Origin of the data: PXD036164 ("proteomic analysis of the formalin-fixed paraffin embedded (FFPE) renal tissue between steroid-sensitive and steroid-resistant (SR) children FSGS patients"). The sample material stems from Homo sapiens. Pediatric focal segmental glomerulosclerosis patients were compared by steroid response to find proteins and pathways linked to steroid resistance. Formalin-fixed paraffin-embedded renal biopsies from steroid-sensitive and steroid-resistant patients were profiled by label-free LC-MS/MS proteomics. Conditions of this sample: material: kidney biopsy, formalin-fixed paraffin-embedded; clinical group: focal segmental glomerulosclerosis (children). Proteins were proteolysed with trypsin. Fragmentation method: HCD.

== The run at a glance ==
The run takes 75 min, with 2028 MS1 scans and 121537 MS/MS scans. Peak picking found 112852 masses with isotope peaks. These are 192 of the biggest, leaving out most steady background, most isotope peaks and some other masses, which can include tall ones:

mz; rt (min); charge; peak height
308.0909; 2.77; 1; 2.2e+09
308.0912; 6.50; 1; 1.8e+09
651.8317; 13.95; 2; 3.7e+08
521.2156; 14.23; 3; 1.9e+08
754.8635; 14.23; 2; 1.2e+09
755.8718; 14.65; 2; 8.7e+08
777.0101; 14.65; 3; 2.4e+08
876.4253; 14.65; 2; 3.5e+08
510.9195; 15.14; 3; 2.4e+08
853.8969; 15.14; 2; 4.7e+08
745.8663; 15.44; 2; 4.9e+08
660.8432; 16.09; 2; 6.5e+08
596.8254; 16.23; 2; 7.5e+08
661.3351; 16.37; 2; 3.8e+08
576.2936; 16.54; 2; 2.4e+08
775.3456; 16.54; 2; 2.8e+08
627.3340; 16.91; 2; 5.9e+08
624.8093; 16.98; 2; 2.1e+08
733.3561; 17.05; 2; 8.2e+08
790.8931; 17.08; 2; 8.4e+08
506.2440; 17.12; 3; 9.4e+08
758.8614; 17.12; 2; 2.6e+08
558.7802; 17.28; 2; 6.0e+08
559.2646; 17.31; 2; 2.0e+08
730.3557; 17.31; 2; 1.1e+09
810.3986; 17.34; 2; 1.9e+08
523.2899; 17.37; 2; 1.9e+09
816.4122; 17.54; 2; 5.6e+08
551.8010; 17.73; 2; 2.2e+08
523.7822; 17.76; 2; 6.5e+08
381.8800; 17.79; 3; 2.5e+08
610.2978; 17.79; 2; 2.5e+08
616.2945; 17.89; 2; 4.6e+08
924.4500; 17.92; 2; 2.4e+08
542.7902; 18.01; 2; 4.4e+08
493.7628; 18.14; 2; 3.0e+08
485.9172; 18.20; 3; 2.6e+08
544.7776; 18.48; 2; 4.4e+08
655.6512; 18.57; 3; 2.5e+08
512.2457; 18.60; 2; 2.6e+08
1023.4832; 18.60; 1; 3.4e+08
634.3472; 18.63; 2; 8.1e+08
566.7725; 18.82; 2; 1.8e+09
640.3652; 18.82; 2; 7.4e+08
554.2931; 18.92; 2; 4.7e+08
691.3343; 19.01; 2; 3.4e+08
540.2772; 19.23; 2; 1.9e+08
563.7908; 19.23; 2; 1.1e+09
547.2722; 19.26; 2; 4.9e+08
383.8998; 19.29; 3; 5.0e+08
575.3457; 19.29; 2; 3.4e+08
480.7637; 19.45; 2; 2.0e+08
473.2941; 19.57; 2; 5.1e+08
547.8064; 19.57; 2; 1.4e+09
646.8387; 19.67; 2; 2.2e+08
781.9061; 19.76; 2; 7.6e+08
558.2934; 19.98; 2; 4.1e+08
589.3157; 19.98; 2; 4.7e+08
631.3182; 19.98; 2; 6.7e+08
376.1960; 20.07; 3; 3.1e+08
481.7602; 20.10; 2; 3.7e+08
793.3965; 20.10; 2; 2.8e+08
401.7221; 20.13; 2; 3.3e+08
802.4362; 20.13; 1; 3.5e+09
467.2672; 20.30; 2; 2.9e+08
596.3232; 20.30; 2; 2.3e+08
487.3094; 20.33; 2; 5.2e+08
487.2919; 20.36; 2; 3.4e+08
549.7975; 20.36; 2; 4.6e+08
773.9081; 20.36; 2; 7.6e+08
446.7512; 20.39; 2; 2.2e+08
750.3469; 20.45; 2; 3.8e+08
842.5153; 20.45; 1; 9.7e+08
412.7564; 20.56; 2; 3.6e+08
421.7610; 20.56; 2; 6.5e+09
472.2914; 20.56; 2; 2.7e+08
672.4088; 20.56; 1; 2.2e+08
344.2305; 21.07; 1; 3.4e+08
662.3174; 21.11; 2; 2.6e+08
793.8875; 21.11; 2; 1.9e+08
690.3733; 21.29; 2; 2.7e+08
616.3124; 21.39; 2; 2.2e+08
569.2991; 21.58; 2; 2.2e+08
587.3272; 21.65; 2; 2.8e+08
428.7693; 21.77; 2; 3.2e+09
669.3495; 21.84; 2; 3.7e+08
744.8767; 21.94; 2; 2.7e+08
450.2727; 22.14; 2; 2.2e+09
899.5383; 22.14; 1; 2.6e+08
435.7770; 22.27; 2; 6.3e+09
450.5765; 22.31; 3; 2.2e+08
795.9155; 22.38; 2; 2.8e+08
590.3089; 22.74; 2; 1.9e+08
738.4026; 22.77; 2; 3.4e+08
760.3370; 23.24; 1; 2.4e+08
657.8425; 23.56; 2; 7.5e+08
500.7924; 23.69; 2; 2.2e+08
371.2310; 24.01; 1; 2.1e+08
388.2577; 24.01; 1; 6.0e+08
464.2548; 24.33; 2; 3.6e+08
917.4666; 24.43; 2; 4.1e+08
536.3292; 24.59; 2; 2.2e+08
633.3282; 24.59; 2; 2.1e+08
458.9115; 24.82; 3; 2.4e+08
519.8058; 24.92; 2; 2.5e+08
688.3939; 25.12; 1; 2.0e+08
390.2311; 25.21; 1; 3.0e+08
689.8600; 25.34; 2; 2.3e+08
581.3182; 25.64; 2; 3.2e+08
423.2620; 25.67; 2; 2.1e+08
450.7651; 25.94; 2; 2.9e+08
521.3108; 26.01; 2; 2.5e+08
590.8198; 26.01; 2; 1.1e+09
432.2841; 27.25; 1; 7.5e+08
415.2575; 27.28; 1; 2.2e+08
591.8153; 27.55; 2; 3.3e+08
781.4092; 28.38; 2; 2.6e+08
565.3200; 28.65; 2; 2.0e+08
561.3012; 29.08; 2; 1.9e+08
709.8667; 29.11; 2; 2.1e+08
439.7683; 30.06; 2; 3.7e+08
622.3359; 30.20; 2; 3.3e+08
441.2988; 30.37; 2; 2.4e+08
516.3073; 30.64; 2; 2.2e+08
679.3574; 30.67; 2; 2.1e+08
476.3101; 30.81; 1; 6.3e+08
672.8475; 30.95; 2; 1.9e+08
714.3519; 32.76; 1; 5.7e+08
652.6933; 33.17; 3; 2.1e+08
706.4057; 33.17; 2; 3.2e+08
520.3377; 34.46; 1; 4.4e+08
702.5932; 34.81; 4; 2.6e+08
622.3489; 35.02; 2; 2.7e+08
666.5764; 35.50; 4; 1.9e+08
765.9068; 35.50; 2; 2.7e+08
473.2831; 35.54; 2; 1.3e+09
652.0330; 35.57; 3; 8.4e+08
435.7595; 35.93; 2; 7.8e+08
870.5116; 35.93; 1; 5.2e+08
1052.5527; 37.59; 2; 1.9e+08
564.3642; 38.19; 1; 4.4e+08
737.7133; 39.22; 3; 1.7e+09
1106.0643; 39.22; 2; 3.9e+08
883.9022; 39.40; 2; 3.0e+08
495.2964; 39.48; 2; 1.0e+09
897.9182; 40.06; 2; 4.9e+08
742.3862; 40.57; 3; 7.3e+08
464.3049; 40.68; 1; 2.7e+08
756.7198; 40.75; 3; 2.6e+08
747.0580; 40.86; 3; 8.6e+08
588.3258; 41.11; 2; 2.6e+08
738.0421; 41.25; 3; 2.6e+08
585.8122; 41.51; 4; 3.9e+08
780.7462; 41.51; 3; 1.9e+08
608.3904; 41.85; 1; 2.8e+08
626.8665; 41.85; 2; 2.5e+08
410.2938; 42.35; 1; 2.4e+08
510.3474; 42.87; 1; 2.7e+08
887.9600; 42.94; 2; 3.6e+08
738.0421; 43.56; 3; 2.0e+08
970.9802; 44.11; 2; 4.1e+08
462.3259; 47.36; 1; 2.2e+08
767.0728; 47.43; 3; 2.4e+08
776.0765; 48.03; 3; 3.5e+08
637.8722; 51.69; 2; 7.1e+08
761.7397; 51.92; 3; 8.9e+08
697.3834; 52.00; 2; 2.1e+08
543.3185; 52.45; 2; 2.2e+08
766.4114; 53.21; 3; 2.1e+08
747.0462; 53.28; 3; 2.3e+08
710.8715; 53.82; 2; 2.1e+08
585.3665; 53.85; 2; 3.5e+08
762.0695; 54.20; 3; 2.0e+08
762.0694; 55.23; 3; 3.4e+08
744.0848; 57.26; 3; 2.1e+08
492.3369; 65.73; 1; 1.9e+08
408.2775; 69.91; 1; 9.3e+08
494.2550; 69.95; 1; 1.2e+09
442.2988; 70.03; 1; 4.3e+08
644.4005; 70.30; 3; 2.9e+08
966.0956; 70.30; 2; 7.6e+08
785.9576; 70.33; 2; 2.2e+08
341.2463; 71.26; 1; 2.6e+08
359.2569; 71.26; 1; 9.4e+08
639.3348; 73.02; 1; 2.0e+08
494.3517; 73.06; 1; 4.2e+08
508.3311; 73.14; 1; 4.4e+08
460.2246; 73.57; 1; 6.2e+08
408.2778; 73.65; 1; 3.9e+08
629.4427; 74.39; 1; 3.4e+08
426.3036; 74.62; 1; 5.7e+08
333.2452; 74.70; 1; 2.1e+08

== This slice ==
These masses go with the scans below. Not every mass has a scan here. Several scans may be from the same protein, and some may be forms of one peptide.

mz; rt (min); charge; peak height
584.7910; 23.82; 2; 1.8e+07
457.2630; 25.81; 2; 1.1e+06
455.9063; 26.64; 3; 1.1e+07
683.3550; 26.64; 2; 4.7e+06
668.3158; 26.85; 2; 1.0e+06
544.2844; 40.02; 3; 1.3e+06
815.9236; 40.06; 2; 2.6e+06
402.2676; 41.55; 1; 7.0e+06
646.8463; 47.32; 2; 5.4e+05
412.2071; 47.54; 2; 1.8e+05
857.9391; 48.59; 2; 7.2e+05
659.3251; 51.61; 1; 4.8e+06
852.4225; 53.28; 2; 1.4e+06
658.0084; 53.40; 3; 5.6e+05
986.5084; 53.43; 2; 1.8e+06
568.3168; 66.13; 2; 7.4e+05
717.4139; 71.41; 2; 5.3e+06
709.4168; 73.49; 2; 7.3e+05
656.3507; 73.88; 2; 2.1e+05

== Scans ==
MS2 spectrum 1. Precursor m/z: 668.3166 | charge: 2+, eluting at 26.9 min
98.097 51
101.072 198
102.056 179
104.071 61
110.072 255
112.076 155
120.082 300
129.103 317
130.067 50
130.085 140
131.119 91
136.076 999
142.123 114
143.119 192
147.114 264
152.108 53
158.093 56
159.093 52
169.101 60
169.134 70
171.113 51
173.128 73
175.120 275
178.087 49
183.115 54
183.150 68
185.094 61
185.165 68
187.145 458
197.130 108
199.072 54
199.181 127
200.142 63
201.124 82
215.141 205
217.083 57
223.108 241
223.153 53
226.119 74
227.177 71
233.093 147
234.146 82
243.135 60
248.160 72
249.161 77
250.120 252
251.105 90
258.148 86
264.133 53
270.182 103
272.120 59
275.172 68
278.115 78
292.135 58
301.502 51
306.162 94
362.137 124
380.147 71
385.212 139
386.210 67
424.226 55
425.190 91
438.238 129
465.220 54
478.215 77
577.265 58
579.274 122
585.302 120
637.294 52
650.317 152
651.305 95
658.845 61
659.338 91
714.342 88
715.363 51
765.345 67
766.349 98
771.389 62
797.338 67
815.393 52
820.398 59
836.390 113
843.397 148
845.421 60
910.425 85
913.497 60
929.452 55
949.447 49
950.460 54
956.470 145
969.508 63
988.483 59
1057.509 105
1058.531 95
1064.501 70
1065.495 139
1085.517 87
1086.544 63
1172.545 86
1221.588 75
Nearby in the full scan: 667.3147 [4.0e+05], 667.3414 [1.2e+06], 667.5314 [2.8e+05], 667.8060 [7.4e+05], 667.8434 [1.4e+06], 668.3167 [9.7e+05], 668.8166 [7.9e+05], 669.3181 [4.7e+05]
Putative peptide: YSEIEEFYQK (confidence 99%)
Fragment assignments:
147.114 y(1) +K
275.172 y(2) +Q
438.238 y(3) +Y
585.302 y(4) +F
714.342 y(5) +E
843.397 y(6) +E
956.470 y(7) +I
1085.517 y(8) +E
1172.545 y(9) +S
251.105 b(2) +YS
380.147 b(3) +E
129.103 y(1)-H2O
130.085 y(1)-NH3
258.148 y(2)-NH3
233.093 b(2)-H2O
362.137 b(3)-H2O
223.108 a(2)
101.072 immonium Q
102.056 immonium E
120.082 immonium F
136.076 immonium Y

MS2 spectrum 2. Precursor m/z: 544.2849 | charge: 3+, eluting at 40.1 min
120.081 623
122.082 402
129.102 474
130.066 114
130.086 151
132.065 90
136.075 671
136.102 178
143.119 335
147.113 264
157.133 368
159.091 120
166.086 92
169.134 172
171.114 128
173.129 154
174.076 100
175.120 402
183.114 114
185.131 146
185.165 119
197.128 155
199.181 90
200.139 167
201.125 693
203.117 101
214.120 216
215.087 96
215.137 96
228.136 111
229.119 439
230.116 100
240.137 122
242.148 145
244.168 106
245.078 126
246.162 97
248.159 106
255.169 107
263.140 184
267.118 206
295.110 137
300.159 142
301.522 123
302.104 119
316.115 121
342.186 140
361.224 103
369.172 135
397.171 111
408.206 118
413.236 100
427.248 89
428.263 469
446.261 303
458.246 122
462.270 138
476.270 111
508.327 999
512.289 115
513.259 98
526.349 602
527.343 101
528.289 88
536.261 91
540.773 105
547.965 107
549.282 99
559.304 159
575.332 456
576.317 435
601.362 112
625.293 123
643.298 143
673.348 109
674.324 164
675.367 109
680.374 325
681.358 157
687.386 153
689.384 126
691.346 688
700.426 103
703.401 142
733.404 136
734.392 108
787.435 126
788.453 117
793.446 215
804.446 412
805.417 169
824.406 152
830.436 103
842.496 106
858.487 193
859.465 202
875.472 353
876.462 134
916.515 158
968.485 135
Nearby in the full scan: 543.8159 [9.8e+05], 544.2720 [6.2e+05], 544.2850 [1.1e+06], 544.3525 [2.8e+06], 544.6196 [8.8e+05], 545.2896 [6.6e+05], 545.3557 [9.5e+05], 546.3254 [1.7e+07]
Putative peptide: EDAVEVLAIDNTSVR (confidence 90%)
Fragment assignments:
175.120 y(1) +R
361.224 y(3) +SV
462.270 y(4) +T
576.317 y(5) +N
691.346 y(6) +D
875.472 y(8) +AI
245.078 b(2) +ED
316.115 b(3) +A
643.298 b(6) +VEV
674.324 y(6)-NH3
397.171 b(4)-H2O
625.293 b(6)-H2O

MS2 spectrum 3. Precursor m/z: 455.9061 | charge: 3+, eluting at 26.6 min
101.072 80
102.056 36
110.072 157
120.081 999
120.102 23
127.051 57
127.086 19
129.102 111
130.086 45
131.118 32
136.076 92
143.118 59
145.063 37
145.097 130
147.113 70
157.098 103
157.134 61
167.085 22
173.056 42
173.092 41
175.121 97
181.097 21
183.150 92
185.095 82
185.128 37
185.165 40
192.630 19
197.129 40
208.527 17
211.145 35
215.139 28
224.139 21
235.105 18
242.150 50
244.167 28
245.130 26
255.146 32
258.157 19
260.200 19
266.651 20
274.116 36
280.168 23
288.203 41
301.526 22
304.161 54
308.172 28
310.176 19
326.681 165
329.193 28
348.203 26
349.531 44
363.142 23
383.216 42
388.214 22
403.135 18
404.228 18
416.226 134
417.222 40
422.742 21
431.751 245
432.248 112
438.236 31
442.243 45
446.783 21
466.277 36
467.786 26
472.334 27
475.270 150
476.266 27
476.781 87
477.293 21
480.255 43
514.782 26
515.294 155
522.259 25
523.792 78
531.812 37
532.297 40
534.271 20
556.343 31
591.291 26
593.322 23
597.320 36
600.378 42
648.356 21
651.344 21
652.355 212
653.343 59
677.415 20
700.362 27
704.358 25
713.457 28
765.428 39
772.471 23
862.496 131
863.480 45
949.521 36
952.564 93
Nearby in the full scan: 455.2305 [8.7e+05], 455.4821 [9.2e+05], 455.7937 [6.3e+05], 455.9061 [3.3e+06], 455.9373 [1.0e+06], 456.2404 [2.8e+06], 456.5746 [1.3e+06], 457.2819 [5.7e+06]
Putative peptide: GDFPSPIHVSGPR (confidence 99%)
Fragment assignments:
175.121 y(1) +R
329.193 y(3) +GP
416.226 y(4) +S
515.294 y(5) +V
652.355 y(6) +H
326.681 y(6)++
765.428 y(7) +I
383.216 y(7)++
862.496 y(8) +P
431.751 y(8)++
949.521 y(9) +S
475.270 y(9)++
523.792 y(10)++ +P
349.531 y(10)+++
597.320 y(11)++ +F
173.056 b(2) +GD
255.146 y(2)-NH3
422.742 y(8)-H2O++
514.782 y(10)-H2O++
145.063 a(2)
183.150 internal-PI-CO
211.145 internal-PI
245.130 internal-FP
348.203 internal-PIH
110.072 immonium H
120.081 immonium F

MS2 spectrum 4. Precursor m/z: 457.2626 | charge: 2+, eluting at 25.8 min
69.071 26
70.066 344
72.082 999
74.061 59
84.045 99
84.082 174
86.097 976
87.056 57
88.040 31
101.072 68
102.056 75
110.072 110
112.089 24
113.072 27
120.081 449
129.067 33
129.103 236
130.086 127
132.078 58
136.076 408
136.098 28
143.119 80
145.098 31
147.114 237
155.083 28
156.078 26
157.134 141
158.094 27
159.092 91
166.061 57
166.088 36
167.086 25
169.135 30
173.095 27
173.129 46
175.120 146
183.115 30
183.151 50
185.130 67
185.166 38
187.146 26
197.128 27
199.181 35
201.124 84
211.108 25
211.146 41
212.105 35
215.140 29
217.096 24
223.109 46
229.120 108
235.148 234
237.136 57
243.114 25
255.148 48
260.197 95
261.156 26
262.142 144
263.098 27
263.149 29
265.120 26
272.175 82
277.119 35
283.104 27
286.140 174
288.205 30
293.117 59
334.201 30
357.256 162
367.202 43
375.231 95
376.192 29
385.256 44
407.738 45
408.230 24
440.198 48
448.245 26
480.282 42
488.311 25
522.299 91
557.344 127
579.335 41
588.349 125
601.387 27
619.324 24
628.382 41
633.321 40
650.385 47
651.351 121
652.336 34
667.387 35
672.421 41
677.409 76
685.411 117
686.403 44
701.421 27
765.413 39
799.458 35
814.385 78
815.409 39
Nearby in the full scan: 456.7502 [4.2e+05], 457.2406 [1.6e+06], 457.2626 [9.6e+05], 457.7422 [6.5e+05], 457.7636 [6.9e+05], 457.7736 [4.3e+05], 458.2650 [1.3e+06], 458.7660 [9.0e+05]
Putative peptide: [Formyl]-TVGATALPR (confidence 65%)
Fragment assignments:
175.120 y(1) +R
272.175 y(2) +P
385.256 y(3) +L
557.344 y(5) +TA
628.382 y(6) +A
685.411 y(7) +G
229.120 b(2) +[Formyl]-TV
286.140 b(3) +G
158.094 y(1)-NH3
255.148 y(2)-NH3
667.387 y(7)-H2O
334.201 y(7)-H2O++
211.108 b(2)-H2O
102.056 a(1)
201.124 a(2)
70.066 immonium P
72.082 immonium V
74.061 immonium T
86.097 immonium L/I

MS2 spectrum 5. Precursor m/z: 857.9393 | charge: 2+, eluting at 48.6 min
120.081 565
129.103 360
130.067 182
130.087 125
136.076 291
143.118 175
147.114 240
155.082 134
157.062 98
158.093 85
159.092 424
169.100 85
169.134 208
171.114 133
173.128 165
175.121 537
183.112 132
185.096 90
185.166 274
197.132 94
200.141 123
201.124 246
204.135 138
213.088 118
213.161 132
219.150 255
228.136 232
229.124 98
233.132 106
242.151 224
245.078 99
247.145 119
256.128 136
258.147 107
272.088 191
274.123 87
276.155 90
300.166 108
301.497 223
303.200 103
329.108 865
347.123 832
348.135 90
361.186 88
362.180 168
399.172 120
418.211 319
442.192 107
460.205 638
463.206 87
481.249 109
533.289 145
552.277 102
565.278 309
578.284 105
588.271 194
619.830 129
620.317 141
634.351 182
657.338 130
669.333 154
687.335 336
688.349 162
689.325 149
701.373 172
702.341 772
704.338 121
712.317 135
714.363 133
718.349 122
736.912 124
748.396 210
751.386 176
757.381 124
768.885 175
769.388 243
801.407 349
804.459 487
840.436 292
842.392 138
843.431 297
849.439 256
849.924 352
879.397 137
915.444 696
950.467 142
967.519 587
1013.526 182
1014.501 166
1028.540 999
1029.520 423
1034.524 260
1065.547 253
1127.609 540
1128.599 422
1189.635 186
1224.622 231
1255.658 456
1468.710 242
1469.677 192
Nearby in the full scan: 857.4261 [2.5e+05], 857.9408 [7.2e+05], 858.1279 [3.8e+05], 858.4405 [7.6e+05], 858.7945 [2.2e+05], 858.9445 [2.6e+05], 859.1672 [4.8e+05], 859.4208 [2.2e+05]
Putative peptide: [Formyl]-SSSGLQVLNVHFGGER (confidence 85%)
Fragment assignments:
175.121 y(1) +R
361.186 y(3) +GE
418.211 y(4) +G
565.278 y(5) +F
702.341 y(6) +H
801.407 y(7) +V
915.444 y(8) +N
1028.540 y(9) +L
1127.609 y(10) +V
1255.658 y(11) +Q
347.123 b(4)
460.205 b(5) +L
588.271 b(6) +Q
687.335 b(7) +V
1013.526 b(10) +LNV
158.093 y(1)-NH3
619.830 y(11)-NH3++
748.396 y(14)-NH3++
272.088 b(3)-H2O
329.108 b(4)-H2O
442.192 b(5)-H2O
669.333 b(7)-H2O
849.439 parent-NH3++
143.118 internal-GL-CO
171.114 internal-GL
185.166 internal-VL-CO
200.141 internal-QV-CO
213.161 internal-VL
228.136 internal-QV
242.151 internal-LQ
258.147 internal-SGL
120.081 immonium F

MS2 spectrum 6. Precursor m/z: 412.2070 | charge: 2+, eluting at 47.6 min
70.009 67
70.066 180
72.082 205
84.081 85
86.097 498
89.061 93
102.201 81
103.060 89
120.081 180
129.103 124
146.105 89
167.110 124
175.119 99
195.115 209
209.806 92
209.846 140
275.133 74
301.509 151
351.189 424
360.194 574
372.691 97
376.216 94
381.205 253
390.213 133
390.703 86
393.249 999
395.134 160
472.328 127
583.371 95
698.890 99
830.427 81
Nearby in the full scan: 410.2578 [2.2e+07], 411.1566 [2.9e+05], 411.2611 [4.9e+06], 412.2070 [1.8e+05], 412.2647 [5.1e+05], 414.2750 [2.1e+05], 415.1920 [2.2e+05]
Putative peptide: no peptide assigned

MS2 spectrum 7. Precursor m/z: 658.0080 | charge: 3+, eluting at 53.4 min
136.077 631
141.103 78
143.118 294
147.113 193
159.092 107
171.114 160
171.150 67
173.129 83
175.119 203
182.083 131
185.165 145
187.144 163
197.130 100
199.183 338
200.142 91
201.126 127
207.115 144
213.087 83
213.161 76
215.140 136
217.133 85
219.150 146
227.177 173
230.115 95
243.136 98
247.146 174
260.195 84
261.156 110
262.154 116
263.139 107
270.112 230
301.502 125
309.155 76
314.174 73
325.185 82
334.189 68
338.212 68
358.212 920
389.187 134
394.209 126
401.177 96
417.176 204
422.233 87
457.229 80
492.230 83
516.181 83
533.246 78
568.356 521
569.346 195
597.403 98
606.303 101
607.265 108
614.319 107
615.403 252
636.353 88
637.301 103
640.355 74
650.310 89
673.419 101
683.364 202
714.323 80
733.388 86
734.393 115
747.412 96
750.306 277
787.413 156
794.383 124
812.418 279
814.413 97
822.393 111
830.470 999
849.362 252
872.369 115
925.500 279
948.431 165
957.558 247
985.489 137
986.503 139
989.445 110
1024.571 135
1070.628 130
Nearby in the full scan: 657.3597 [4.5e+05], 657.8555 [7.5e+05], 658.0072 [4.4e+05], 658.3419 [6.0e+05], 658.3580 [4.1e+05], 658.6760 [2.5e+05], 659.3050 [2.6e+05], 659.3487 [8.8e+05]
Putative peptide: YADGEVDVVVLEDPLPGGK (confidence 99%)
Fragment assignments:
147.113 y(1) +K
261.156 y(3) +GG
358.212 y(4) +P
568.356 y(6) +PL
683.364 y(7) +D
812.418 y(8) +E
925.500 y(9) +L
1024.571 y(10) +V
750.306 b(7)
849.362 b(8) +V
948.431 b(9) +V
207.115 a(2)
986.503 parent++
314.174 internal-VDV
457.229 internal-VLED
136.077 immonium Y

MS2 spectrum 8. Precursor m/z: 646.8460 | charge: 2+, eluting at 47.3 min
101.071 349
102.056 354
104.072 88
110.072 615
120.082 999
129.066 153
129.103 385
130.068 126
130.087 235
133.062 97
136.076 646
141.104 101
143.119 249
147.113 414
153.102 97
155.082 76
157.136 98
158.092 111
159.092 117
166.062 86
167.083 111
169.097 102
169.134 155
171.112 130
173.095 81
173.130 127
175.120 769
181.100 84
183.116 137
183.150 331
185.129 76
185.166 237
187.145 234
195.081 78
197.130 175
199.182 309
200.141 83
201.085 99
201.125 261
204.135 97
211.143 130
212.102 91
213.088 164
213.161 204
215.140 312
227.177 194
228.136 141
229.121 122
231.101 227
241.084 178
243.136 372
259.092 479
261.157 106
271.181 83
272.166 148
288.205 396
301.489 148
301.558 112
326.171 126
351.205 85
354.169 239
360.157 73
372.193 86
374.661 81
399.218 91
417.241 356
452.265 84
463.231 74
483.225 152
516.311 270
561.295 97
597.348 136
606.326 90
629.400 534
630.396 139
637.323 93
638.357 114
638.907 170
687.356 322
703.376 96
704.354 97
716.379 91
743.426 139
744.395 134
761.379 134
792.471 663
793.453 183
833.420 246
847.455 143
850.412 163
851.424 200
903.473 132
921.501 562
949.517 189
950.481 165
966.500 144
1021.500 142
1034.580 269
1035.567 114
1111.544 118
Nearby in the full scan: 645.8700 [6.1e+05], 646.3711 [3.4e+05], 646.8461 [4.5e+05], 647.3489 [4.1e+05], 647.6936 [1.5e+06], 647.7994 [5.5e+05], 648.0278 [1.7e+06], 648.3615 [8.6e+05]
Putative peptide: EEIEYLVELR (confidence 99%)
Fragment assignments:
175.120 y(1) +R
288.205 y(2) +L
417.241 y(3) +E
516.311 y(4) +V
629.400 y(5) +L
792.471 y(6) +Y
921.501 y(7) +E
1034.580 y(8) +I
259.092 b(2) +EE
158.092 y(1)-NH3
271.181 y(2)-NH3
241.084 b(2)-H2O
354.169 b(3)-H2O
102.056 a(1)
231.101 a(2)
136.076 immonium Y

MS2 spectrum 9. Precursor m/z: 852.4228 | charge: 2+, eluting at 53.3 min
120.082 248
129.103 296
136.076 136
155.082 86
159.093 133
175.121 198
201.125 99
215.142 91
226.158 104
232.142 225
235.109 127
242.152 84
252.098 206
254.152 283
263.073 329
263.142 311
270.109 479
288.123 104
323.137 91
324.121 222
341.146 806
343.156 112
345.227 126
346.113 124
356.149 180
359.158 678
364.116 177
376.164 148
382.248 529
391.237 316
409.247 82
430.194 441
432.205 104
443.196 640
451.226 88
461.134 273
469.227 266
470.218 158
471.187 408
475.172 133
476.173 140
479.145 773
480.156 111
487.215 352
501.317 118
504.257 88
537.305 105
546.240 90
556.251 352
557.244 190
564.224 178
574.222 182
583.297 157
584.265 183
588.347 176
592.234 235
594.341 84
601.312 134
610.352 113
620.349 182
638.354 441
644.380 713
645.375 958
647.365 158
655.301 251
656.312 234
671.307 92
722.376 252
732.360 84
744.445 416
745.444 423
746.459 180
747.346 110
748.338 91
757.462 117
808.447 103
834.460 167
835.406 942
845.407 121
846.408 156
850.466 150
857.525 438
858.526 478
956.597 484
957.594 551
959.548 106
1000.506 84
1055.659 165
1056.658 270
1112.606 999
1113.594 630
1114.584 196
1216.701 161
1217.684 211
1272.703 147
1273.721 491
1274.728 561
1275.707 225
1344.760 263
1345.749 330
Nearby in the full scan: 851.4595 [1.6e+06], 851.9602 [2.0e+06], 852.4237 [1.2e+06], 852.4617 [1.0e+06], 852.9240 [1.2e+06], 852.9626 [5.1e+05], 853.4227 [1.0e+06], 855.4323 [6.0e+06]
Putative peptide: DTM[Oxidation]DLPEELPGVKPF (confidence 99%)
Fragment assignments:
263.142 y(2) +PF
391.237 y(3) +K
644.380 y(6) +PGV
757.462 y(7) +L
1112.606 y(10) +PEE
364.116 b(3) +DTM[Oxidation]
479.145 b(4) +D
592.234 b(5) +L
346.113 b(3)-H2O
461.134 b(4)-H2O
574.222 b(5)-H2O
120.082 immonium F

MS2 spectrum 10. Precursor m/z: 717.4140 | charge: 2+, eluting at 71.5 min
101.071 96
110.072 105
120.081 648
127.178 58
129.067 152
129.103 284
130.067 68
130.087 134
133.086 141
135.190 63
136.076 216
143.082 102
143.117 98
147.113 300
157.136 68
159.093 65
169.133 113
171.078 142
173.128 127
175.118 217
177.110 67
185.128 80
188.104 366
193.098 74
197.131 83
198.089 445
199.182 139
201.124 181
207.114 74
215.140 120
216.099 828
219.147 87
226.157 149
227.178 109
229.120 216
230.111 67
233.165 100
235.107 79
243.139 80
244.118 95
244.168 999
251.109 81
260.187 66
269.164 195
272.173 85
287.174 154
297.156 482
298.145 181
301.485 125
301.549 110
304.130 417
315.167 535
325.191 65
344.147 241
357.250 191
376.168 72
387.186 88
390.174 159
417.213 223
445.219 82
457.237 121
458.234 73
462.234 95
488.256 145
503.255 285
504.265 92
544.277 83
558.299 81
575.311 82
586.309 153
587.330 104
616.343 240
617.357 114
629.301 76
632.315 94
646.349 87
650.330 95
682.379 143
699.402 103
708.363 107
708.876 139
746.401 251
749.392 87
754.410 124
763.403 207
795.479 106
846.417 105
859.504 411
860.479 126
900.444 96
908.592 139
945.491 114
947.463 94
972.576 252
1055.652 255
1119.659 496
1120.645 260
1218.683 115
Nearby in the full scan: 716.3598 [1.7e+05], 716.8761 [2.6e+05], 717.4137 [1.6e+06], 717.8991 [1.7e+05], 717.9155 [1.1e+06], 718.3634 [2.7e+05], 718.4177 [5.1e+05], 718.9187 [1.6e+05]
Putative peptide: NTVFLIEM[Oxidation]LLPK (confidence 99%)
Fragment assignments:
147.113 y(1) +K
244.168 y(2) +P
357.250 y(3) +L
617.357 y(5) +M[Oxidation]L
746.401 y(6) +E
859.504 y(7) +I
972.576 y(8) +L
1119.659 y(9) +F
216.099 b(2) +NT
315.167 b(3) +V
462.234 b(4) +F
575.311 b(5) +L
129.103 y(1)-H2O
130.087 y(1)-NH3
226.157 y(2)-H2O
1055.652 y(9)-CH4SO
198.089 b(2)-H2O
297.156 b(3)-H2O
298.145 b(3)-NH3
558.299 b(5)-NH3
947.463 b(8)-NH3
188.104 a(2)
287.174 a(3)
173.128 internal-TV-CO
201.124 internal-TV
503.255 internal-LIEM[Oxidation]
120.081 immonium F

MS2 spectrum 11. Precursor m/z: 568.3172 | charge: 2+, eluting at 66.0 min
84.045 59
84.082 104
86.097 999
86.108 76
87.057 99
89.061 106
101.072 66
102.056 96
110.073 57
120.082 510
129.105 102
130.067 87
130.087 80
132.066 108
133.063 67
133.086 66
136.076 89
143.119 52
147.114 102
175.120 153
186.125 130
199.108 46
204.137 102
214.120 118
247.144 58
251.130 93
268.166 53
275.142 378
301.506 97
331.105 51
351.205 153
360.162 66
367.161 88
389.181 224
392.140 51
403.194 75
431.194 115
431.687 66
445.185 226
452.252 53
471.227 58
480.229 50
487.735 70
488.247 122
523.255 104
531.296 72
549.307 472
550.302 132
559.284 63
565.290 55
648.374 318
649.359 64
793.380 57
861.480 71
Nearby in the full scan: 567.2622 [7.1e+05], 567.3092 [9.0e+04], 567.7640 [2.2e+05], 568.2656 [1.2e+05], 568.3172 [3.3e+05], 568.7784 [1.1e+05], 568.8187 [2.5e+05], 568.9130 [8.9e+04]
Putative peptide: [Formyl]-FVNVVPTFGK (confidence 85%)
Fragment assignments:
147.114 y(1) +K
204.137 y(2) +G
351.205 y(3) +F
452.252 y(4) +T
549.307 y(5) +P
648.374 y(6) +V
861.480 y(8) +NV
275.142 b(2) +[Formyl]-FV
389.181 b(3) +N
488.247 b(4) +V
130.087 y(1)-NH3
186.125 y(2)-H2O
531.296 y(5)-H2O
471.227 b(4)-NH3
247.144 a(2)
84.082 immonium K-NH3
87.057 immonium N
120.082 immonium F

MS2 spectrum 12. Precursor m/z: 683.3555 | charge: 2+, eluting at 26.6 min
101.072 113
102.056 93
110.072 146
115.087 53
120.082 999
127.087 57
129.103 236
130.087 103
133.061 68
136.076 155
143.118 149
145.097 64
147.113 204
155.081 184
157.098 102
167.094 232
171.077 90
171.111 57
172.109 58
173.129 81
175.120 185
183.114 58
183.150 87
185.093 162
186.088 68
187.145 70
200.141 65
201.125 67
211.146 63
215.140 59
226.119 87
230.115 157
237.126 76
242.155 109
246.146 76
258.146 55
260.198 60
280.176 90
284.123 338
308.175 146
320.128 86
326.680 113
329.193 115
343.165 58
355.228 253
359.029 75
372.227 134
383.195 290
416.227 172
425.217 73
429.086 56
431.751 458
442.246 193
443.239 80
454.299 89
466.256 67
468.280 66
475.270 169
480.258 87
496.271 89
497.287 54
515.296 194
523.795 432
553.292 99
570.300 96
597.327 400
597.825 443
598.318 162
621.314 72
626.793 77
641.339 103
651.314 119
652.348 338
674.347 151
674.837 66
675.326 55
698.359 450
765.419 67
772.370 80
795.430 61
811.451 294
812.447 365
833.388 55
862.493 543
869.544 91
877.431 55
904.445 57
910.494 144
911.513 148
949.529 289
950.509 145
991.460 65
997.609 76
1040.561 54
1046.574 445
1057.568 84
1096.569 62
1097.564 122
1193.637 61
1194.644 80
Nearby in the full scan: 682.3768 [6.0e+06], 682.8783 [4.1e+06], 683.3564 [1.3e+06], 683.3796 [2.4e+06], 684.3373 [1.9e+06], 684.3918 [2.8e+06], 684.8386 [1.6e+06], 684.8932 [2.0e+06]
Same neutral mass as scan 3, at another charge and at about the same time. The peaks in common include scan 3's y(6), y(6)++, y(8), y(8)++, y(9), y(9)++, y(10)++ and y(11)++.
Putative peptide: GDFPSPIHVSGPR (confidence 99%)
Fragment assignments:
175.120 y(1) +R
329.193 y(3) +GP
416.227 y(4) +S
515.296 y(5) +V
652.348 y(6) +H
326.680 y(6)++
862.493 y(8) +PI
431.751 y(8)++
949.529 y(9) +S
475.270 y(9)++
1046.574 y(10) +P
523.795 y(10)++
1193.637 y(11) +F
597.327 y(11)++
320.128 b(3) +GDF
497.287 y(5)-H2O
466.256 y(9)-H2O++
833.388 b(8)-H2O
674.347 parent-H2O++
674.837 parent-NH3++
110.072 immonium H
120.082 immonium F
597.825 y(11)++ 13C
1194.644 y(11) 13C

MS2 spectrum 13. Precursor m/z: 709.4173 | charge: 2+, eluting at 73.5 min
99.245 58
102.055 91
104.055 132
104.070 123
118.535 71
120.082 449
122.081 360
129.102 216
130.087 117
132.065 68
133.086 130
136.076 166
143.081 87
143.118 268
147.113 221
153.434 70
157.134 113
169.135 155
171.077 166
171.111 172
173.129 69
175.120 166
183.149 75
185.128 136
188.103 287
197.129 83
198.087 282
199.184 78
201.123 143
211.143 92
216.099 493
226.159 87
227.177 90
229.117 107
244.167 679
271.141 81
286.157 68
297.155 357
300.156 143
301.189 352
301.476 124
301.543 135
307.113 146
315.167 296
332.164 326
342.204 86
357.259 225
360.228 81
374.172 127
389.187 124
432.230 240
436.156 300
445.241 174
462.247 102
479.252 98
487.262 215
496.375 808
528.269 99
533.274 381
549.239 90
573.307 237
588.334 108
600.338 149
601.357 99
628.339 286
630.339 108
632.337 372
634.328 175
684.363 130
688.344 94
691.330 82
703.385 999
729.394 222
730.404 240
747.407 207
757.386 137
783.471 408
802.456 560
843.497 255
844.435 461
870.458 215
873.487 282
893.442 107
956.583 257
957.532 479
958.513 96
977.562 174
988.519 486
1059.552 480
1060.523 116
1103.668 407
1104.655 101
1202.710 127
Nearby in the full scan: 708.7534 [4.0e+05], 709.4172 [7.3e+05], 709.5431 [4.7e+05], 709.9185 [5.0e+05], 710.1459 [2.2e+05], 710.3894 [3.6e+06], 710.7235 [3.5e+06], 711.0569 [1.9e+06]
Relative to scan 10, this peptide measures about 15.99 Da lighter. Shared peaks include that scan's b(2), b(3), y(1) and y(2). Moved by the same mass: scan 10's y(6) to 730.404, y(7) to 843.497, y(8) to 956.583, y(9) to 1103.668.
Putative peptide: NTVFLIEMLLPK (confidence 99%)
Fragment assignments:
147.113 y(1) +K
244.167 y(2) +P
730.404 y(6)
843.497 y(7) +I
956.583 y(8) +L
1103.668 y(9) +F
1202.710 y(10) +V
216.099 b(2) +NT
315.167 b(3) +V
129.102 y(1)-H2O
130.087 y(1)-NH3
198.087 b(2)-H2O
297.155 b(3)-H2O
188.103 a(2)
360.228 internal-VFL
374.172 internal-IEM
487.262 internal-LIEM
102.055 immonium E
104.055 immonium M
120.082 immonium F

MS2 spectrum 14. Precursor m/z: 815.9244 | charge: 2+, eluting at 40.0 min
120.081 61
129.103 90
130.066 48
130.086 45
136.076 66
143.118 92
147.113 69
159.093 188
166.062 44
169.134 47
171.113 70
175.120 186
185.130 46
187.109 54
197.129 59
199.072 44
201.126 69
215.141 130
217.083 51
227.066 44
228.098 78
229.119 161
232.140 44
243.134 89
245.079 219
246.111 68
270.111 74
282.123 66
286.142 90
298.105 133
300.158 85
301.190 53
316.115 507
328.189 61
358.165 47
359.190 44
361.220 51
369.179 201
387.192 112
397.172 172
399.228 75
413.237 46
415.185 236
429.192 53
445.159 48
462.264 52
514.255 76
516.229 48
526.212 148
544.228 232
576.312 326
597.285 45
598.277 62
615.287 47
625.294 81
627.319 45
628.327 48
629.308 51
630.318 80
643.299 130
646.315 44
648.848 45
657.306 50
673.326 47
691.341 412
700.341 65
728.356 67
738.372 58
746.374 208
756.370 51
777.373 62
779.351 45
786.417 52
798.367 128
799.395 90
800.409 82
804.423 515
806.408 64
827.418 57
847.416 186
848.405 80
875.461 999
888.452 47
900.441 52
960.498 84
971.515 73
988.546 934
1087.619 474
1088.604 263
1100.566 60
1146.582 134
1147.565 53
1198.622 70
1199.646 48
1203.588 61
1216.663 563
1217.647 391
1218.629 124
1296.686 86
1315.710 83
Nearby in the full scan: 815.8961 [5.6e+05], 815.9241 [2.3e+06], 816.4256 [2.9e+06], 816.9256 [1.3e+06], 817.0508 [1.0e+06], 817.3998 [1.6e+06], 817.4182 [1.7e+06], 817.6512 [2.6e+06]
Same neutral mass as scan 2, in a different charge state and at about the same time. The peaks in common include scan 2's b(3), b(6), y(1), y(3), y(4), y(5), y(6) and y(8).
Putative peptide: EDAVEVLAIDNTSVR (confidence 99%)
Fragment assignments:
175.120 y(1) +R
361.220 y(3) +SV
462.264 y(4) +T
576.312 y(5) +N
691.341 y(6) +D
804.423 y(7) +I
875.461 y(8) +A
988.546 y(9) +L
1087.619 y(10) +V
1216.663 y(11) +E
245.079 b(2) +ED
316.115 b(3) +A
415.185 b(4) +V
544.228 b(5) +E
643.299 b(6) +V
827.418 b(8) +LA
673.326 y(6)-H2O
786.417 y(7)-H2O
971.515 y(9)-NH3
227.066 b(2)-H2O
298.105 b(3)-H2O
397.172 b(4)-H2O
526.212 b(5)-H2O
738.372 b(7)-H2O
217.083 a(2)
387.192 a(4)
516.229 a(5)
143.118 internal-AV-CO
171.113 internal-AV
185.130 internal-LA
187.109 internal-SV
229.119 internal-VE
286.142 internal-DAV
300.158 internal-AVE
328.189 internal-VEV
399.228 internal-AVEV

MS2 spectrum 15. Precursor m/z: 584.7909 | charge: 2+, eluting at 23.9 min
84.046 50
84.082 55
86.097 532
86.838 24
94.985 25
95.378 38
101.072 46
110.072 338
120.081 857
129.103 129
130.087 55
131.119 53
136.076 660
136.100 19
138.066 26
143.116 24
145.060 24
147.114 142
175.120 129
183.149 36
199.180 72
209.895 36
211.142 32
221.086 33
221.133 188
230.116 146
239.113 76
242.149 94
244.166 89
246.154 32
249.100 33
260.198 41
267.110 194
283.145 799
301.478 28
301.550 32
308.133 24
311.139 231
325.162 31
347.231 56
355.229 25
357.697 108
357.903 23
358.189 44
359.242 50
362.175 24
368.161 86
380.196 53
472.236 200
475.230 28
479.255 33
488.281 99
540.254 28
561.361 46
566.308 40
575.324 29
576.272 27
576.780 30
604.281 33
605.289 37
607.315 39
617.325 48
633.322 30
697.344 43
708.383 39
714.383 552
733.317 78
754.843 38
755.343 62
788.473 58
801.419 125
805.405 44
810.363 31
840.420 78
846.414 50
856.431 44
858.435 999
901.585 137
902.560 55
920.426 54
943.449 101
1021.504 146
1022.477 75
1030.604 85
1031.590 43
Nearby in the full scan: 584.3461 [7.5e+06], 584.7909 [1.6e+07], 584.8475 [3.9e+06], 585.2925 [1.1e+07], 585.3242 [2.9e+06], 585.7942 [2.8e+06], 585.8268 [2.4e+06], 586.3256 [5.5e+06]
Putative peptide: FYGSPEELAR (confidence 99%)
Fragment assignments:
175.120 y(1) +R
246.154 y(2) +A
359.242 y(3) +L
488.281 y(4) +E
617.325 y(5) +E
714.383 y(6) +P
357.697 y(6)++
801.419 y(7) +S
858.435 y(8) +G
1021.504 y(9) +Y
311.139 b(2) +FY
368.161 b(3) +G
697.344 y(6)-NH3
840.420 y(8)-H2O
283.145 a(2)
576.272 parent-NH3++
145.060 internal-GS
84.046 immonium E-H2O
86.097 immonium L/I
120.081 immonium F
136.076 immonium Y

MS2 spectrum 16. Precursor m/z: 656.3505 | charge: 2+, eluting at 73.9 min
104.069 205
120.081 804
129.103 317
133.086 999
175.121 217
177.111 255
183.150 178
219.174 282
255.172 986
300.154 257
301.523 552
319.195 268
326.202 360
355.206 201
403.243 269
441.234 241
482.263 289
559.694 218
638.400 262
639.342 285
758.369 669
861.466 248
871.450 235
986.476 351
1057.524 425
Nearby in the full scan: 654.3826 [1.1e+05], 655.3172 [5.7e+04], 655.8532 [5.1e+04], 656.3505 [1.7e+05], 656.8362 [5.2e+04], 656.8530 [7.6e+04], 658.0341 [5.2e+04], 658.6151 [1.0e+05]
Putative peptide: [Formyl]-IIADIFEYTAK (confidence 85%)
Fragment assignments:
319.195 y(3) +TAK
482.263 y(4) +Y
758.369 y(6) +FE
871.450 y(7) +I
986.476 y(8) +D
1057.524 y(9) +A
255.172 b(2) +[Formyl]-II
326.202 b(3) +A
441.234 b(4) +D
129.103 y(1)-H2O
300.154 internal-IAD
120.081 immonium F

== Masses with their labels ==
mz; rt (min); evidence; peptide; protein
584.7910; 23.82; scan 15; FYGSPEELAR; AOC1
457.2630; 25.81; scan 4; [Formyl]-TVGATALPR (uncertain); CCT8, if the peptide is right
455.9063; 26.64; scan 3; GDFPSPIHVSGPR; AOC1
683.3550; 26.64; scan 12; GDFPSPIHVSGPR; AOC1
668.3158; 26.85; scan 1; YSEIEEFYQK; HS1BP3
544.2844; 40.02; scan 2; EDAVEVLAIDNTSVR; MMUT
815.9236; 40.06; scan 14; EDAVEVLAIDNTSVR; MMUT
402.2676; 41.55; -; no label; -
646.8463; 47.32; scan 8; EEIEYLVELR; SNX30
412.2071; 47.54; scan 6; no label; -
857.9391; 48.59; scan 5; [Formyl]-SSSGLQVLNVHFGGER; AOC1
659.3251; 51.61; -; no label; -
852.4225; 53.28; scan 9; DTM[Oxidation]DLPEELPGVKPF; MMUT
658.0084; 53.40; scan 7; YADGEVDVVVLEDPLPGGK; AOC1
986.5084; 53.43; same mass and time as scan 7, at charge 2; YADGEVDVVVLEDPLPGGK; AOC1
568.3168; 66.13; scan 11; [Formyl]-FVNVVPTFGK; FAU
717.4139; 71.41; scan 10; NTVFLIEM[Oxidation]LLPK; AOC1
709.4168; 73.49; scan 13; NTVFLIEMLLPK; AOC1
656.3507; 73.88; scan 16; [Formyl]-IIADIFEYTAK; MMUT

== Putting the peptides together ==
- Scans 2, 9, 14 and 16: 3 peptides of Methylmalonyl-CoA mutase, mitochondrial (MMUT, P22033). These scans cover residues 77-91, 241-251 and 497-511 of its 750 residues.
- Scans 3, 5, 7, 10, 12, 13 and 15: 5 peptides of Diamine oxidase [copper-containing] (AOC1, P19801). These scans cover residues 67-78, 242-251, 253-271, 289-301 and 330-345 of its 751 residues.